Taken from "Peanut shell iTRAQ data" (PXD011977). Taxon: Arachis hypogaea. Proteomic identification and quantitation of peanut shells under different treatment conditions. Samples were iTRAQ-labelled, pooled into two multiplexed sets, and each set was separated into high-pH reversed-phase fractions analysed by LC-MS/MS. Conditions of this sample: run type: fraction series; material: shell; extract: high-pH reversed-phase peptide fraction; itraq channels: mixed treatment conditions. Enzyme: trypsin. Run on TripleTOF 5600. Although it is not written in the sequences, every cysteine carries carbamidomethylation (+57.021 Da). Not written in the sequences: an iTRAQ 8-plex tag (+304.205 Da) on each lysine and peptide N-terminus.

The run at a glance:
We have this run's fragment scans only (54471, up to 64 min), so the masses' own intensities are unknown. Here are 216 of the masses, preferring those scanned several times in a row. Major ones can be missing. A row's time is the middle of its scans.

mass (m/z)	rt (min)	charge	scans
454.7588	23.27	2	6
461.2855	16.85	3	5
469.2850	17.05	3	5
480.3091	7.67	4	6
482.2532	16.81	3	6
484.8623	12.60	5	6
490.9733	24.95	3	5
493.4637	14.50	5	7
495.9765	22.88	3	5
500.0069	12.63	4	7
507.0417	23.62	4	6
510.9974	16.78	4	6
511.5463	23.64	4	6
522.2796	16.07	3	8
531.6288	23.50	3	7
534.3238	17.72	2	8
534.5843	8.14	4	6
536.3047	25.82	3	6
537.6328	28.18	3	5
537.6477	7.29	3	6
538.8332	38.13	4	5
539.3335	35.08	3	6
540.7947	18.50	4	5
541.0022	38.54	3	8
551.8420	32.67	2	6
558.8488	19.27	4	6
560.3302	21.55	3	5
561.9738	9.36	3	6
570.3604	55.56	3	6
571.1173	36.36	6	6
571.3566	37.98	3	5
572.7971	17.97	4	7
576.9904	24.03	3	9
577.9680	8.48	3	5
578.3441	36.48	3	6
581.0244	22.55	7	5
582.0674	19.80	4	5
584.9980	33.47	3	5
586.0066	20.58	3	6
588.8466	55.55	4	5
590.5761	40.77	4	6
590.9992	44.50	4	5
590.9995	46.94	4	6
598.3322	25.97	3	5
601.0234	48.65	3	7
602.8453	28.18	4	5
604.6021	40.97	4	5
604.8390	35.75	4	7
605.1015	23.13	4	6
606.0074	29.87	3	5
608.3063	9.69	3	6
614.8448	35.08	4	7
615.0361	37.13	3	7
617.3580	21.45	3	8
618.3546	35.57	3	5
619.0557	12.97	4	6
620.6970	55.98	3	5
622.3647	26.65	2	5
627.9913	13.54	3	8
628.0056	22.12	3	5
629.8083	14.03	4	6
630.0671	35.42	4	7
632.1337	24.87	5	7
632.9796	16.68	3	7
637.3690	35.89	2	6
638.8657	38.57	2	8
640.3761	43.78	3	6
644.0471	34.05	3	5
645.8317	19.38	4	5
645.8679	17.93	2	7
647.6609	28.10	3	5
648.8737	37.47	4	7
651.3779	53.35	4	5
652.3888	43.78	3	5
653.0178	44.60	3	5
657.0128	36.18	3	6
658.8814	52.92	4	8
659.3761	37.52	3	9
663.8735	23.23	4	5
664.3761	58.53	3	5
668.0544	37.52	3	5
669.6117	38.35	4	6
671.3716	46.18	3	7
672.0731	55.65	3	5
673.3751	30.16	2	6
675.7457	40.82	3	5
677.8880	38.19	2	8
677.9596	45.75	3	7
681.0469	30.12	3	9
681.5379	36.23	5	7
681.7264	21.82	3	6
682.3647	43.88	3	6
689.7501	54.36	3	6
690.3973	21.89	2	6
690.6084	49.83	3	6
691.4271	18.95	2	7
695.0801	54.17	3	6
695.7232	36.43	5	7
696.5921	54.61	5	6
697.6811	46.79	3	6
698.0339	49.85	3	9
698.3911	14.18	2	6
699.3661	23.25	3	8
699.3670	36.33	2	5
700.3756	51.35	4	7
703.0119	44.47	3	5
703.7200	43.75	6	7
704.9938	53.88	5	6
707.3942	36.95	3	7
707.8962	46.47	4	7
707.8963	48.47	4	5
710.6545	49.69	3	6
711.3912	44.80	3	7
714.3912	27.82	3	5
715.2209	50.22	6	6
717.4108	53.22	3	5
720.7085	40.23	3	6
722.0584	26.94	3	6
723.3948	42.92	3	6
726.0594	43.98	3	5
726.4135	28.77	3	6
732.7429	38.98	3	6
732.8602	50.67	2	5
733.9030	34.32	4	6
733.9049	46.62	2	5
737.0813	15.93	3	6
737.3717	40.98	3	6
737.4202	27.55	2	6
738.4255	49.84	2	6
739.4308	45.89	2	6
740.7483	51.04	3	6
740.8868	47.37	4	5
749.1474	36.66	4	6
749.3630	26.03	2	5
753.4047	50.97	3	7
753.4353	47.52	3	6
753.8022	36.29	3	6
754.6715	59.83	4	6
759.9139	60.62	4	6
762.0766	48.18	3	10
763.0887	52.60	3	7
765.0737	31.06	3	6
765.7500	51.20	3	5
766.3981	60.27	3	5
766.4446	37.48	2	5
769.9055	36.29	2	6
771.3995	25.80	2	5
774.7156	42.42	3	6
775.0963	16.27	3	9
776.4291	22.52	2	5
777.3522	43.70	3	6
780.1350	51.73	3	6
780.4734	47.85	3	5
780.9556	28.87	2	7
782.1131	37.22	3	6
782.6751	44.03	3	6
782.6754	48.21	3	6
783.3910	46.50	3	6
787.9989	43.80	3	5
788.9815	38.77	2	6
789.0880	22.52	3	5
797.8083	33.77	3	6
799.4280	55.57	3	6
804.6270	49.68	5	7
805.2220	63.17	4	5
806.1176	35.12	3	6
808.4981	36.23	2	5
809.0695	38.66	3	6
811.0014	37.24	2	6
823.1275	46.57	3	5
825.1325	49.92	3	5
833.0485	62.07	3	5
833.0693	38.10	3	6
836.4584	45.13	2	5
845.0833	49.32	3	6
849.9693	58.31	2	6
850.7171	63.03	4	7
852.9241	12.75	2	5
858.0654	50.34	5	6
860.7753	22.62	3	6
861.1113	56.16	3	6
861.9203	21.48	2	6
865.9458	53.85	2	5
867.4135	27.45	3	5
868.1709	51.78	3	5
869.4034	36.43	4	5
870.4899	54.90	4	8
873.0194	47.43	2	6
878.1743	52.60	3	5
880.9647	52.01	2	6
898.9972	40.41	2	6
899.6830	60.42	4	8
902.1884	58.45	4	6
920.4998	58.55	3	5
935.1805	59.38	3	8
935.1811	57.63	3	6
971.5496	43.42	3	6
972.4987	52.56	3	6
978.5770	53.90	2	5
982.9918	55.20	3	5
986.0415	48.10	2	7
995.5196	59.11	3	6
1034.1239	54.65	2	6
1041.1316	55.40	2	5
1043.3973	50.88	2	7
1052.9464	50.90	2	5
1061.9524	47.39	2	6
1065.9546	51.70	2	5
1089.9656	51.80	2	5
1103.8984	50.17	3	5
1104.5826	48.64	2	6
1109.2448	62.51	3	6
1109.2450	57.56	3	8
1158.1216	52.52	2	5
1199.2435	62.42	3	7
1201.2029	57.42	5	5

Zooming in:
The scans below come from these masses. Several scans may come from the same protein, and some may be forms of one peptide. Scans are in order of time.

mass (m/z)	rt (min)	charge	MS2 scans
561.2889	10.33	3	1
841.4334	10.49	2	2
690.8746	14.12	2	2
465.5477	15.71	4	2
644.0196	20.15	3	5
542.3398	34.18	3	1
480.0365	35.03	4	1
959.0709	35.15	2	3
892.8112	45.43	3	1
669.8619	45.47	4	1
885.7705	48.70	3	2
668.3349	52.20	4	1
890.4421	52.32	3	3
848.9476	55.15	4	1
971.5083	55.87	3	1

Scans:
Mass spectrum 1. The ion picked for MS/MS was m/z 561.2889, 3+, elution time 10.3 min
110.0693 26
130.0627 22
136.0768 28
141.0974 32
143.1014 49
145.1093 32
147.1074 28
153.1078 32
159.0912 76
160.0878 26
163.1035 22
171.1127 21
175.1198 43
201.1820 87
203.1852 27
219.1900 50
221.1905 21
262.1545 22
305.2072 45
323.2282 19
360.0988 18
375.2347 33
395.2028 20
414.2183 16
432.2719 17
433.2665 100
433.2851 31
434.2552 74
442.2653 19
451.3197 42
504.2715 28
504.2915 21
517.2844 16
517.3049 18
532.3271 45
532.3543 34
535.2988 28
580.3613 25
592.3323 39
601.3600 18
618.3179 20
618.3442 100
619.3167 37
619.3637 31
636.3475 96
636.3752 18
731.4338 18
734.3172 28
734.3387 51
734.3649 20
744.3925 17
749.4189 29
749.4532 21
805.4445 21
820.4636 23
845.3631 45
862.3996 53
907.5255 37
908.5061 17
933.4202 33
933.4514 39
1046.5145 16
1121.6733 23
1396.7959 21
What each peak is: 175.1198 -> y1, 262.1545 -> y2, 375.2347 -> y3, 434.2552 -> b1, 504.2715 -> y4, 517.2844 -> b2-H2O, 535.2988 -> b2, 618.3442 -> b3-H2O, 619.3167 -> y5, 636.3475 -> b3, 731.4338 -> b4-H2O, 734.3387 -> y6, 820.4636 -> b5, 845.3631 -> y7-NH3, 862.3996 -> y7, 933.4202 -> y8, 1046.5145 -> y9
Possible sequences:
* ETTLAQDDEISR: 99%

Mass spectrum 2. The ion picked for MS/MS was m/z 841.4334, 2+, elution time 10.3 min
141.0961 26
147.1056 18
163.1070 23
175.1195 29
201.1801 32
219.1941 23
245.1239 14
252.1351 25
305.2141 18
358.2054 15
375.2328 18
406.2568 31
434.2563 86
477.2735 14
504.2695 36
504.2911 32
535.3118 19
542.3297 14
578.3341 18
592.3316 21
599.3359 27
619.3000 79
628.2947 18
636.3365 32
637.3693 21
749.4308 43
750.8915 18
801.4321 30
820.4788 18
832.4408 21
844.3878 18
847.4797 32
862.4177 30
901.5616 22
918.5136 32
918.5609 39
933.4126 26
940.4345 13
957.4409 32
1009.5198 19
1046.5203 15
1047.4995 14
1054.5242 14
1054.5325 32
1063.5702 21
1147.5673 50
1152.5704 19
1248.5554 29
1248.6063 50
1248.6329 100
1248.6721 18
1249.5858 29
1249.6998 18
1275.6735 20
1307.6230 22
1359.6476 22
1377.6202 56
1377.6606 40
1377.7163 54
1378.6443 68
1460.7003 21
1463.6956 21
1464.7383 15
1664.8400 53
The same neutral mass as scan 1, in a different charge state and at about the same time. Shared peaks include that scan's b1, b2, b5, y1, y3, y4, y8 and y9.
What each peak is: 175.1195 -> y1, 245.1239 -> y2-NH3, 305.2141 -> cleaved tag, 358.2054 -> y3-NH3, 375.2328 -> y3, 406.2568 -> a1, 434.2563 -> b1, 504.2695 -> y4, 535.3118 -> b2, 619.3000 -> y5, 749.4308 -> b4, 820.4788 -> b5, 832.4408 -> parent-H2O++, 844.3878 -> y7-H2O, 933.4126 -> y8, 1046.5203 -> y9, 1063.5702 -> b7, 1147.5673 -> y10, 1248.6063 -> y11, 1307.6230 -> b9
Possible sequences:
* ETTLAQDDEISR: 99%

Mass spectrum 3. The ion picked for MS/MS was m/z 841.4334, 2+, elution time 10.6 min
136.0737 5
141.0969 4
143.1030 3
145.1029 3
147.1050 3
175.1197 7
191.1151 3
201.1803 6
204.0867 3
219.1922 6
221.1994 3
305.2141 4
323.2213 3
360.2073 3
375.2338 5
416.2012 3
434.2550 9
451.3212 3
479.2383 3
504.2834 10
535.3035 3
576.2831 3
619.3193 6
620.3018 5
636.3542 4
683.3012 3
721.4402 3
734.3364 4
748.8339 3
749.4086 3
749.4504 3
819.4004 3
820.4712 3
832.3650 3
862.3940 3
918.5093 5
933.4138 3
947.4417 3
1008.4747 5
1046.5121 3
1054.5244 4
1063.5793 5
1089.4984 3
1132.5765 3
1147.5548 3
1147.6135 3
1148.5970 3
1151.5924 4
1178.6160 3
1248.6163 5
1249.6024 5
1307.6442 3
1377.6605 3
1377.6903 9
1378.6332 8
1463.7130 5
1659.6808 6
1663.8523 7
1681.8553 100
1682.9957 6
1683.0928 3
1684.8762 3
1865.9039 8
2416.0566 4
Same precursor as scan 2 and at about the same time. The peaks in common include scan 2's b5, b9, y1, y3, y8, y9, y10 and y11.
What each peak is: 175.1197 -> y1, 305.2141 -> cleaved tag, 375.2338 -> y3, 434.2550 -> b1, 504.2834 -> y4, 535.3035 -> b2, 636.3542 -> b3, 734.3364 -> y6, 820.4712 -> b5, 862.3940 -> y7, 933.4138 -> y8, 1046.5121 -> y9, 1147.5548 -> y10, 1248.6163 -> y11, 1307.6442 -> b9, 1681.8553 -> parent
Possible sequences:
* ETTLAQDDEISR: 99%

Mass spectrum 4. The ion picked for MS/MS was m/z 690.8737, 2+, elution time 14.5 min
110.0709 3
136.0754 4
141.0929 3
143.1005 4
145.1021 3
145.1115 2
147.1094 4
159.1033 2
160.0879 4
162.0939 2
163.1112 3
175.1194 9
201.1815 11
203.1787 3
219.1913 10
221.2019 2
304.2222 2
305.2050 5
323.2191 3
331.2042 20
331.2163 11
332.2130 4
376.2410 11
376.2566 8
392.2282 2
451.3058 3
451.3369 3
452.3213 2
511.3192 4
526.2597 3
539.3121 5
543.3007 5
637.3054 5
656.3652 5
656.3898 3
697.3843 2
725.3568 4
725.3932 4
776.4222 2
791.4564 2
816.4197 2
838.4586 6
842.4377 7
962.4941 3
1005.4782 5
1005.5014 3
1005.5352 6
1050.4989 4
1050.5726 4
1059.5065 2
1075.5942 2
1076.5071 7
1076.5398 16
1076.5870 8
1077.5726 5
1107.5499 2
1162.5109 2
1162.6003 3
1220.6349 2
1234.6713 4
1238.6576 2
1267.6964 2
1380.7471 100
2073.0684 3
What each peak is: 136.0754 -> Imm-Y, 175.1194 -> y1, 331.2042 -> y3, 376.2566 -> b1, 511.3192 -> a2, 526.2597 -> y5-NH3, 539.3121 -> b2, 656.3652 -> y6, 838.4586 -> b5, 842.4377 -> y8, 1005.5014 -> y9, 1107.5499 -> b8, 1380.7471 -> parent
Possible sequences:
* AYGELPDGVR: 99%

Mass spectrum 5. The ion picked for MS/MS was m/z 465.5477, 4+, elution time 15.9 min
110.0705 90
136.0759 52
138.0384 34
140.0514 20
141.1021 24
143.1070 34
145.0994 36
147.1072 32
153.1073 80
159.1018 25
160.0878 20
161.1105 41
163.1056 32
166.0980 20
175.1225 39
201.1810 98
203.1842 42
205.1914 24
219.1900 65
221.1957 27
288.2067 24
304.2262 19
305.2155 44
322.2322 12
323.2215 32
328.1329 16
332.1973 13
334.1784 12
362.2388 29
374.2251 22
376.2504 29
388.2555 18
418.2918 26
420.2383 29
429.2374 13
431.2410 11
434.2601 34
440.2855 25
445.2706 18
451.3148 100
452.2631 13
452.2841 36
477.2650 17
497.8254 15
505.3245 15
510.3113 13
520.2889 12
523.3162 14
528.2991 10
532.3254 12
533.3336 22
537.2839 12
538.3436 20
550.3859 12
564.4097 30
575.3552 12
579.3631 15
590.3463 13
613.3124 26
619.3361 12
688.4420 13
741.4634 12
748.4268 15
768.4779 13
What each peak is: 418.2918 -> b1, 451.3148 -> y1, 452.2841 -> y7+++, 497.8254 -> b4++, 505.3245 -> b2, 768.4779 -> y4
Possible sequences:
* LSGKPGFLK: 65%
* another sequence or form: 35%

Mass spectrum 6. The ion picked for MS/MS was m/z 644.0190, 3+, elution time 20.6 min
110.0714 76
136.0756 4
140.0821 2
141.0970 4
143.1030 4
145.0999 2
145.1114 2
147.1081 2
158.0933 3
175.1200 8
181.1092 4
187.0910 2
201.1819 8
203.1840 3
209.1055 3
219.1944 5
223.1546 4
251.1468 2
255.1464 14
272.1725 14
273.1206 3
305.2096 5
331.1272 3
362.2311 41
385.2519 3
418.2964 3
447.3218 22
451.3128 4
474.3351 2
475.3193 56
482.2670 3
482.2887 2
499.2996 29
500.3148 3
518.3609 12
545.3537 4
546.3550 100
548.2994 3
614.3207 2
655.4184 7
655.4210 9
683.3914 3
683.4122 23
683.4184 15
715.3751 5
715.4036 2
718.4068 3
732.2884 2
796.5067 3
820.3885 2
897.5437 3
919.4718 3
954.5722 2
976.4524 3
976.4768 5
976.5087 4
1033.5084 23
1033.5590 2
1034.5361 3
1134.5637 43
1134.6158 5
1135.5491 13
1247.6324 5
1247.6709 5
What each peak is: 110.0714 -> Imm-H, 158.0933 -> y1-NH3, 175.1200 -> y1, 181.1092 -> AH-CO internal, 209.1055 -> AH internal, 255.1464 -> y2-NH3, 272.1725 -> y2, 273.1206 -> TGGG internal, 331.1272 -> TDN internal, 362.2311 -> b1, 385.2519 -> y3, 447.3218 -> a2, 475.3193 -> b2, 482.2670 -> y4-NH3, 499.2996 -> y4, 518.3609 -> a3, 546.3550 -> b3, 614.3207 -> y5, 655.4210 -> a4, 683.4122 -> b4, 715.3751 -> y6, 796.5067 -> b5, 897.5437 -> b6, 919.4718 -> y8, 954.5722 -> b7, 976.4768 -> y9, 1033.5084 -> y10, 1134.5637 -> y11, 1247.6324 -> y12
Possible sequences:
* GIAHITGGGFTDNIPR: 99%

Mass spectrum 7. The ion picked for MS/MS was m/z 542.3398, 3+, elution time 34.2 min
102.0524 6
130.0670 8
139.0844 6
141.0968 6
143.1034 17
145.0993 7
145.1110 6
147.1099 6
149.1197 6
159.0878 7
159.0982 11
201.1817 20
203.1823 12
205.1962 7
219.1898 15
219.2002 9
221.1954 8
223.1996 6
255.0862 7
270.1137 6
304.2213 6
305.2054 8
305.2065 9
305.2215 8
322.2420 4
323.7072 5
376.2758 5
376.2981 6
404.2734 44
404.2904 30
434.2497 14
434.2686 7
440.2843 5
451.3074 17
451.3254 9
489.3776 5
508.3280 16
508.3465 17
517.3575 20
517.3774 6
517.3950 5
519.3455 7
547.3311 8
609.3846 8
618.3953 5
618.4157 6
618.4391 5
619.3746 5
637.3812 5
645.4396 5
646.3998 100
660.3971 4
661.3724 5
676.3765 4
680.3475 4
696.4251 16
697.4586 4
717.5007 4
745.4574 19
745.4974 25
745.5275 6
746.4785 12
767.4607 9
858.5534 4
What each peak is: 404.2734 -> b1, 451.3254 -> y1, 489.3776 -> a2, 508.3465 -> y2, 517.3575 -> b2, 609.3846 -> y3, 618.4157 -> a3, 646.3998 -> b3, 696.4251 -> y4, 767.4607 -> y5, 858.5534 -> b5
Possible sequences:
* VLEVIASTGK: 99%

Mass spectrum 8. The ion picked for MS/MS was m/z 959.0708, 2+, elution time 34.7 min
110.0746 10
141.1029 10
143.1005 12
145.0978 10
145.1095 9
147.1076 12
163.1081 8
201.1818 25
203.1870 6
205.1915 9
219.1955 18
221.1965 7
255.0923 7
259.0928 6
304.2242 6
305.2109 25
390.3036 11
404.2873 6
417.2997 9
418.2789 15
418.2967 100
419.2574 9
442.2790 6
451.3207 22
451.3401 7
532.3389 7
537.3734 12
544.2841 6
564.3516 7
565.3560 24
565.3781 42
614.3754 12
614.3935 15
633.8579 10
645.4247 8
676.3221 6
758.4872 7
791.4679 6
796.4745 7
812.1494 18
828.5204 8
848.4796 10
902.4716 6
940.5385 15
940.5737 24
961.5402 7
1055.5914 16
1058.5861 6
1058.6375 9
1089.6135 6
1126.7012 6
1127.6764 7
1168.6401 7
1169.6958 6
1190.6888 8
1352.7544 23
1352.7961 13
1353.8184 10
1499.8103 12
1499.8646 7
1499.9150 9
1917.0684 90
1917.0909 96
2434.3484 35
What each peak is: 305.2109 -> cleaved tag, 390.3036 -> a1, 418.2967 -> b1, 451.3207 -> y1, 537.3734 -> a2, 565.3560 -> b2, 614.3754 -> y2, 791.4679 -> b4, 828.5204 -> y4, 848.4796 -> b5, 1089.6135 -> b8, 1190.6888 -> b9, 1352.7544 -> y10, 1499.8646 -> y11
Possible sequences:
* IFPEGLGATIYK: 99%

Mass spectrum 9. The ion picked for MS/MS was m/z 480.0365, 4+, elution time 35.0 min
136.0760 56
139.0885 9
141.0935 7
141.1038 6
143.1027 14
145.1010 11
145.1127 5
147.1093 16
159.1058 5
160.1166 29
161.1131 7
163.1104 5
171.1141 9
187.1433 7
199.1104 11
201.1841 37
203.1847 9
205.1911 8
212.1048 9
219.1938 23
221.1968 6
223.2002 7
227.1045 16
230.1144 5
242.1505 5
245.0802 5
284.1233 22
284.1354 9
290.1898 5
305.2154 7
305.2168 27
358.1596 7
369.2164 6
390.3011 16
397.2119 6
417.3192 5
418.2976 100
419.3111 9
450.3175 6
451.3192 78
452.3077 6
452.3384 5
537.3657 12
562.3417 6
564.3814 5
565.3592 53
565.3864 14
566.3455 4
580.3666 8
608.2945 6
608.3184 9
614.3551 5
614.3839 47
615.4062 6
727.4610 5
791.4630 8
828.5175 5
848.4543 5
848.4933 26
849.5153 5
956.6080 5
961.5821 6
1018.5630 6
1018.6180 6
The same neutral mass as scan 8, at another charge and at about the same time. The peaks in common include that scan's b1, b2, b4, b5, y1, y2 and y4.
What each peak is: 136.0760 -> Imm-Y, 171.1141 -> GL internal, 199.1104 -> PE-CO internal, 212.1048 -> GAT-H2O internal, 227.1045 -> PE internal, 230.1144 -> GAT internal, 242.1505 -> LGA internal, 284.1233 -> PEG internal, 305.2154 -> cleaved tag, 390.3011 -> a1, 397.2119 -> PEGL internal, 418.2976 -> b1, 451.3192 -> y1, 537.3657 -> a2, 565.3592 -> b2, 614.3839 -> y2, 727.4610 -> y3, 791.4630 -> b4, 828.5175 -> y4, 848.4933 -> b5
Possible sequences:
* IFPEGLGATIYK: 99%

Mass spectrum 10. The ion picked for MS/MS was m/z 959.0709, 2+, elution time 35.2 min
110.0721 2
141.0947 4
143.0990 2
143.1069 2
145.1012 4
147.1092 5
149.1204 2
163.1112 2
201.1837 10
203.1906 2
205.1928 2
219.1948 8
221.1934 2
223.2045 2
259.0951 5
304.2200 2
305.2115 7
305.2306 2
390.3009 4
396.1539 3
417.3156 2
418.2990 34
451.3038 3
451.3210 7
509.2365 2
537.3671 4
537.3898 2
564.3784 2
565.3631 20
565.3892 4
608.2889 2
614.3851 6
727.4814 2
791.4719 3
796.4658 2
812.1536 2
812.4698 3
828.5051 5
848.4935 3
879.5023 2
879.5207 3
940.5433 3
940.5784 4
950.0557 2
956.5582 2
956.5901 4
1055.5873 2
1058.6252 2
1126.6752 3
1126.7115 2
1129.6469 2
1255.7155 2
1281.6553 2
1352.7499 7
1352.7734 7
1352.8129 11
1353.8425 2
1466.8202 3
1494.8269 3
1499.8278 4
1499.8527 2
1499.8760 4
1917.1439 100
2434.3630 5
The same precursor as scan 8. Recurring here: scan 8's b2, b4, b5, y1, y2, y4, y10 and y11.
What each peak is: 305.2115 -> cleaved tag, 390.3009 -> a1, 418.2990 -> b1, 451.3210 -> y1, 537.3671 -> a2, 565.3631 -> b2, 614.3851 -> y2, 791.4719 -> b4, 828.5051 -> y4, 848.4935 -> b5, 950.0557 -> parent-H2O++, 956.5582 -> y6, 1126.6752 -> y8, 1255.7155 -> y9, 1352.7734 -> y10, 1466.8202 -> b11, 1499.8527 -> y11, 1917.1439 -> parent
Possible sequences:
* IFPEGLGATIYK: 99%

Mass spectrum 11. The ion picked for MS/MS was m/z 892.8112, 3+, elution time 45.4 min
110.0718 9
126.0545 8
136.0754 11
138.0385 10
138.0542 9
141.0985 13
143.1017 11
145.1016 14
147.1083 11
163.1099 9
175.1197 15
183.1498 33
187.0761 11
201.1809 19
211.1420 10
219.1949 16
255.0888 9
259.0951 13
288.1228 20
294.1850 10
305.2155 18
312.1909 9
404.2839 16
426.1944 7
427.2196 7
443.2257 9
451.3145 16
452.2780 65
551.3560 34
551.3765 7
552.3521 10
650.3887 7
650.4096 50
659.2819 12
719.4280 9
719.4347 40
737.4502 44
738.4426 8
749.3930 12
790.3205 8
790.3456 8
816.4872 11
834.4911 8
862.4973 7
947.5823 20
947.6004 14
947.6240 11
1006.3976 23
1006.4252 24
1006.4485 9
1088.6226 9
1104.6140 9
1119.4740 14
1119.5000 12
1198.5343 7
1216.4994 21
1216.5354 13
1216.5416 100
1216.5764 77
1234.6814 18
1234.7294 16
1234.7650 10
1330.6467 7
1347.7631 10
What each peak is: 110.0718 -> Imm-H, 175.1197 -> y1, 183.1498 -> PI-CO internal, 211.1420 -> PI internal, 312.1909 -> PIT internal, 426.1944 -> y3-NH3, 427.2196 -> PISE internal, 443.2257 -> y3, 452.2780 -> b1, 551.3560 -> b2, 650.4096 -> b3, 659.2819 -> y5, 719.4347 -> b4-H2O, 737.4502 -> b4, 790.3456 -> y6, 816.4872 -> b5-H2O, 834.4911 -> b5, 947.5823 -> b6, 1006.3976 -> y8, 1119.5000 -> y9, 1198.5343 -> y10-H2O, 1216.5416 -> y10, 1234.6814 -> b9, 1347.7631 -> b10
Possible sequences:
* FVVSPITGELIPISEMSEHMR: 99%

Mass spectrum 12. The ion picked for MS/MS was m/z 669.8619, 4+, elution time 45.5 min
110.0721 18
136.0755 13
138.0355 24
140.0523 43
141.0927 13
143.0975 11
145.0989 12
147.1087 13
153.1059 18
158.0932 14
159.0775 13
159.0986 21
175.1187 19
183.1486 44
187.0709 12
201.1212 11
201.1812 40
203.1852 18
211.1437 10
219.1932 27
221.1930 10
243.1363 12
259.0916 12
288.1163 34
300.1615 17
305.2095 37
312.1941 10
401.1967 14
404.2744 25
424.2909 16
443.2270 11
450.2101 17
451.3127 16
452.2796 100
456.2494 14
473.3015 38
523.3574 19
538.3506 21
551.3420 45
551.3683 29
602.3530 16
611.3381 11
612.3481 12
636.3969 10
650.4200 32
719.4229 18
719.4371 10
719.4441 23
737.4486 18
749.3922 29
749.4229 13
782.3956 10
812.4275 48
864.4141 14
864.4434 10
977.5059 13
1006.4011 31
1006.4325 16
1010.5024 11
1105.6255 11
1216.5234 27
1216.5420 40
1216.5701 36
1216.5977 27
Same neutral mass as scan 11, at another charge and at about the same time. Shared peaks include that scan's b1, b3, b4, y1, y8 and y10.
What each peak is: 110.0721 -> Imm-H, 158.0932 -> y1-NH3, 175.1187 -> y1, 288.1163 -> TGE internal, 305.2095 -> cleaved tag, 424.2909 -> a1, 452.2796 -> b1, 523.3574 -> a2, 551.3420 -> b2, 611.3381 -> PITGEL internal, 650.4200 -> b3, 719.4371 -> b4-H2O, 737.4486 -> b4, 1006.4011 -> y8, 1216.5420 -> y10
Possible sequences:
* FVVSPITGELIPISEMSEHMR: 90%

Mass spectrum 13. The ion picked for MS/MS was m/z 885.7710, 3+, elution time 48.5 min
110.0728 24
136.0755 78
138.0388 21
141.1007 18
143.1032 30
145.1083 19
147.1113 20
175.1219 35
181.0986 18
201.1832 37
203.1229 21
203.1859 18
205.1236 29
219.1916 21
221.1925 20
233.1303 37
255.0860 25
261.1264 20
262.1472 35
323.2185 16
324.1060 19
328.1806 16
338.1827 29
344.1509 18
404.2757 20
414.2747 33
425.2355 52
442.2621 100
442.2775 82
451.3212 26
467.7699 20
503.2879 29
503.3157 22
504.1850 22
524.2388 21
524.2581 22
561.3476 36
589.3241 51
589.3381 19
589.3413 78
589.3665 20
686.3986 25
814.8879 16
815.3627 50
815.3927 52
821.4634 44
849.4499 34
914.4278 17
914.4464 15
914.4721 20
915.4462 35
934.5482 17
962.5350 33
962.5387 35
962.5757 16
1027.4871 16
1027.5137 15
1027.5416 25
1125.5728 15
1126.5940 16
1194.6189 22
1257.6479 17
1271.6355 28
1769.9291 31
What each peak is: 110.0728 -> Imm-H, 136.0755 -> Imm-Y, 175.1219 -> y1, 338.1827 -> y2, 414.2747 -> a1, 425.2355 -> b4++, 442.2775 -> b1, 524.2388 -> y4, 561.3476 -> a2, 589.3413 -> b2, 686.3986 -> b3, 814.8879 -> b10++, 815.3627 -> y6, 821.4634 -> a4, 849.4499 -> b4, 914.4278 -> y7, 934.5482 -> a5, 962.5387 -> b5, 1027.5137 -> y8
Possible sequences:
* HFPYIYCVEDLVYQGEYR: 99%

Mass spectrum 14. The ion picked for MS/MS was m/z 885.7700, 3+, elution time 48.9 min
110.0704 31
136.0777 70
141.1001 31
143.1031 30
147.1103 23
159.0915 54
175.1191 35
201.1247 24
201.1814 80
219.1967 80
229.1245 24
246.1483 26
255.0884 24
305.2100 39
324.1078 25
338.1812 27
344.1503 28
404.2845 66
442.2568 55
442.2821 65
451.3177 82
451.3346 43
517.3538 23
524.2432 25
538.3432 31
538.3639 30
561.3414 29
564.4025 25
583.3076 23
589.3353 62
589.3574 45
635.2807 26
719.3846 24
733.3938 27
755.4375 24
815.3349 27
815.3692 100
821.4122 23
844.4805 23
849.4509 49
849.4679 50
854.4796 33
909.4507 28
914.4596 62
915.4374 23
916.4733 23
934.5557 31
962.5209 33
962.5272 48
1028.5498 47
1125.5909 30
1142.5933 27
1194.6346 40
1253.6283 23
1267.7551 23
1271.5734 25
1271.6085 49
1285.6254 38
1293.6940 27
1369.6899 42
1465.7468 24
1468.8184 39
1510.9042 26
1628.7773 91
Same precursor as scan 13 and at about the same time. Shared peaks include that scan's b2, b4, b5, y1, y2, y4 and y6.
What each peak is: 110.0704 -> Imm-H, 136.0777 -> Imm-Y, 175.1191 -> y1, 305.2100 -> cleaved tag, 338.1812 -> y2, 524.2432 -> y4, 561.3414 -> a2, 589.3353 -> b2, 635.2807 -> y5-NH3, 815.3692 -> y6, 849.4509 -> b4, 962.5272 -> b5, 1125.5909 -> b6, 1271.5734 -> y10, 1285.6254 -> b7, 1628.7773 -> b10
Possible sequences:
* HFPYIYCVEDLVYQGEYR: 99%

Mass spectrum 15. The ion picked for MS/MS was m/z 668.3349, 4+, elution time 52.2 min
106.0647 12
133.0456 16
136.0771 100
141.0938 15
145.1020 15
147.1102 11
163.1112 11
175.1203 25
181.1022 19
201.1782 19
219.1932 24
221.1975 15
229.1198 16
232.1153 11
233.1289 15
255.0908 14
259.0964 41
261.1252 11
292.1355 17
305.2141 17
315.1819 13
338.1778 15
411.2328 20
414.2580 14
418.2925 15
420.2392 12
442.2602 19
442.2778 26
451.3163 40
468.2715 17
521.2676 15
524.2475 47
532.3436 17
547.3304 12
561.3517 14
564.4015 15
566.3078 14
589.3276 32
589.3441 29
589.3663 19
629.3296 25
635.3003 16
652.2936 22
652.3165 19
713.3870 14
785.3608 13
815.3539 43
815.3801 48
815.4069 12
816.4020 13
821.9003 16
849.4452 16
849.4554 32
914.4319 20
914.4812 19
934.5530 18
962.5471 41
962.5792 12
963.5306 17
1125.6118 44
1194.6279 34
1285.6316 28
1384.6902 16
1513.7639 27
What each peak is: 136.0771 -> Imm-Y, 175.1203 -> y1, 305.2141 -> cleaved tag, 338.1778 -> y2, 442.2778 -> b1, 524.2475 -> y4, 561.3517 -> a2, 589.3441 -> b2, 652.2936 -> y5, 815.3801 -> y6, 821.9003 -> b10++, 849.4554 -> b4, 914.4319 -> y7, 934.5530 -> a5, 962.5471 -> b5, 1125.6118 -> b6, 1285.6316 -> b7, 1384.6902 -> b8, 1513.7639 -> b9
Possible sequences:
* HFPYIYCVEELVYQGEYR at M+1: 99%

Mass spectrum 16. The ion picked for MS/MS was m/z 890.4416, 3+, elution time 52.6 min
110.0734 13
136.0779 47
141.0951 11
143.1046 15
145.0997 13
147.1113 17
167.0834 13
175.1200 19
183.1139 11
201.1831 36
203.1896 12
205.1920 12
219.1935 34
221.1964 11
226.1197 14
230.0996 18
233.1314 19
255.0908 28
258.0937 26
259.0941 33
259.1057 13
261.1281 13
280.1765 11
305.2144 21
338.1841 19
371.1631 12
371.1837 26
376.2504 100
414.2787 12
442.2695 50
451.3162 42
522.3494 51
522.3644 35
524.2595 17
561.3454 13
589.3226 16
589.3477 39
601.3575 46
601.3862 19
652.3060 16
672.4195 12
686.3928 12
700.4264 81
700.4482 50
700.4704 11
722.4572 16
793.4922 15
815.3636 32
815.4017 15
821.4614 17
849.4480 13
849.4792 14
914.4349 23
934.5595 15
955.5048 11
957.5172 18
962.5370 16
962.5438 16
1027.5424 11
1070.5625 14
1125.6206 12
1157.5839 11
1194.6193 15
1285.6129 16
What each peak is: 110.0734 -> Imm-H, 136.0779 -> Imm-Y, 175.1200 -> y1, 305.2144 -> cleaved tag, 338.1841 -> y2, 414.2787 -> a1, 442.2695 -> b1, 561.3454 -> a2, 589.3477 -> b2, 652.3060 -> y5, 686.3928 -> b3, 815.3636 -> y6, 821.4614 -> a4, 849.4480 -> b4, 914.4349 -> y7, 962.5370 -> b5, 1125.6206 -> b6, 1157.5839 -> b16-H2O++, 1285.6129 -> b7
Possible sequences:
* HFPYIYCVEELVYQGEYR: 99%

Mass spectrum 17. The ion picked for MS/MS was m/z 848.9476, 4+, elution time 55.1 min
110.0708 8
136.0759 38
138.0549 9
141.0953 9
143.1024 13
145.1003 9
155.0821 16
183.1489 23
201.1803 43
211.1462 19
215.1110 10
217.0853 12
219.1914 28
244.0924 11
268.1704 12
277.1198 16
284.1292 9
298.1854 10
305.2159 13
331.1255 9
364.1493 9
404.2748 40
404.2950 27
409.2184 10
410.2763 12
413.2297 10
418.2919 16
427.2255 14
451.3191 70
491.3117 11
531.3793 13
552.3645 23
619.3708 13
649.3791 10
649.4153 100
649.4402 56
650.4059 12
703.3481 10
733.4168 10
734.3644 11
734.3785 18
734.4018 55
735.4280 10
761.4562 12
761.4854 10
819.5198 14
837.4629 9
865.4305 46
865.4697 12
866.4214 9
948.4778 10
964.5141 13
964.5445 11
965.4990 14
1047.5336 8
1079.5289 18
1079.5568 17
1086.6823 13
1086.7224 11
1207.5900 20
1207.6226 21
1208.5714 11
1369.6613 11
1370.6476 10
What each peak is: 136.0759 -> Imm-Y, 155.0821 -> PG internal, 244.0924 -> QD internal, 268.1704 -> y2-NH3++, 277.1198 -> EF internal, 331.1255 -> SQD internal, 364.1493 -> SEF internal, 404.2748 -> b1, 451.3191 -> y1, 491.3117 -> b2, 552.3645 -> y2, 619.3708 -> b3, 649.4153 -> y3, 734.4018 -> b4, 819.5198 -> y5, 837.4629 -> y13-H2O++, 865.4305 -> b5, 964.5141 -> b6, 1079.5289 -> b7, 1086.6823 -> y8, 1207.5900 -> b8, 1370.6476 -> b9
Possible sequences:
* VSQDMVDQYFSPLSEFEPGLGLPTK: 99%

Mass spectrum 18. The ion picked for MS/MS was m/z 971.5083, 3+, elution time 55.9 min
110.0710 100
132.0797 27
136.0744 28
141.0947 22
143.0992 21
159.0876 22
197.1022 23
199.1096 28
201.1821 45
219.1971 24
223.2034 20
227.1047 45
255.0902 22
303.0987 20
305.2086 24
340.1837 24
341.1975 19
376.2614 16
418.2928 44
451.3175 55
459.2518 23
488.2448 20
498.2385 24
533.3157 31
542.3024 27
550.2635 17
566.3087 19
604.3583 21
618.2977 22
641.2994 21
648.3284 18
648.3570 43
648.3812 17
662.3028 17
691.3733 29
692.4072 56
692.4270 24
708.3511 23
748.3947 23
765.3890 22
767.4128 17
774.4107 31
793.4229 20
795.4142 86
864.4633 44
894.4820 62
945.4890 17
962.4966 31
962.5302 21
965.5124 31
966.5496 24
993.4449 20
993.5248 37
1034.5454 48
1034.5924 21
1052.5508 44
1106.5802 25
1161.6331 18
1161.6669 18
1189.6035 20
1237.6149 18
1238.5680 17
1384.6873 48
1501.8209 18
What each peak is: 110.0710 -> Imm-H, 136.0744 -> Imm-Y, 305.2086 -> cleaved tag, 340.1837 -> PEL internal, 418.2928 -> b1, 488.2448 -> y8-H2O++, 533.3157 -> b2, 648.3570 -> b3, 692.4072 -> y5, 708.3511 -> b10++, 795.4142 -> b4, 864.4633 -> y7, 894.4820 -> b5, 965.5124 -> b6, 1034.5454 -> b7-H2O, 1052.5508 -> b7, 1106.5802 -> y9, 1189.6035 -> b8, 1237.6149 -> y10, 1384.6873 -> y11
Possible sequences:
* LDDFVASHPELFMIEGDYIQLR: 99%

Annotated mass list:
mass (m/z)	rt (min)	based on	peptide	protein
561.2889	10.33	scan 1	ETTLAQDDEISR	Splicing factor 3A subunit 1 (A0A445BEY0)
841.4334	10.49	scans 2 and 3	ETTLAQDDEISR	Splicing factor 3A subunit 1 (A0A445BEY0)
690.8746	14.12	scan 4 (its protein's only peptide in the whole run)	AYGELPDGVR	Eukaryotic translation initiation factor 4C (A0A445ABZ4) (rests on one peptide)
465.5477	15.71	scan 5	LSGKPGFLK (uncertain)	Splicing factor 3A subunit 1 (A0A445BEY0), if the peptide is right
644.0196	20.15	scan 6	GIAHITGGGFTDNIPR	phosphoribosylformylglycinamidine cyclo-ligase (A0A444ZXS9)
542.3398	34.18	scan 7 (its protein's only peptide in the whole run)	VLEVIASTGK	Serine/threonine-protein phosphatase 4 regulatory subunit 2 (A0A445E2F2) (rests on one peptide)
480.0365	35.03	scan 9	IFPEGLGATIYK	phosphoribosylformylglycinamidine cyclo-ligase (A0A444ZXS9)
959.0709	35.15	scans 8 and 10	IFPEGLGATIYK	phosphoribosylformylglycinamidine cyclo-ligase (A0A444ZXS9)
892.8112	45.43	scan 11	FVVSPITGELIPISEMSEHMR	Splicing factor 3A subunit 1 (A0A445BEY0)
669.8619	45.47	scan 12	FVVSPITGELIPISEMSEHMR	Splicing factor 3A subunit 1 (A0A445BEY0)
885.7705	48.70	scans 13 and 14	HFPYIYCVEDLVYQGEYR	Gamma-interferon-inducible lysosomal thiol reductase (A0A445EVT5)
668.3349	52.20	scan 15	HFPYIYCVEELVYQGEYR at M+1	a variant or close relative of Gamma-interferon-inducible lysosomal thiol reductase (A0A445EVT5)
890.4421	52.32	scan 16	HFPYIYCVEELVYQGEYR	a variant or close relative of Gamma-interferon-inducible lysosomal thiol reductase (A0A445EVT5)
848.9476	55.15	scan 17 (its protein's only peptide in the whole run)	VSQDMVDQYFSPLSEFEPGLGLPTK	3-hydroxyisobutyryl-CoA hydrolase (A0A445ADG7) (rests on one peptide)
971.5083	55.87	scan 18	LDDFVASHPELFMIEGDYIQLR	DUF7725 domain-containing protein (A0A444X467)

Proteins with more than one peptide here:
- Scans 1, 2, 3, 11 and 12: 2 peptides of Splicing factor 3A subunit 1 (Ahy_A09g042150, A0A445BEY0). These scans cover residues 826-846 and 867-878 of its 1227 residues. Scan 5 may belong here too.
- Scans 6, 8, 9 and 10: 2 peptides of phosphoribosylformylglycinamidine cyclo-ligase (Ahy_B03g063715, A0A444ZXS9). These scans cover residues 309-336 of its 406 residues.
- Scans 13, 14, 15 and 16: 2 peptides of Gamma-interferon-inducible lysosomal thiol reductase (Ahy_A01g004342, A0A445EVT5) or of its close relatives.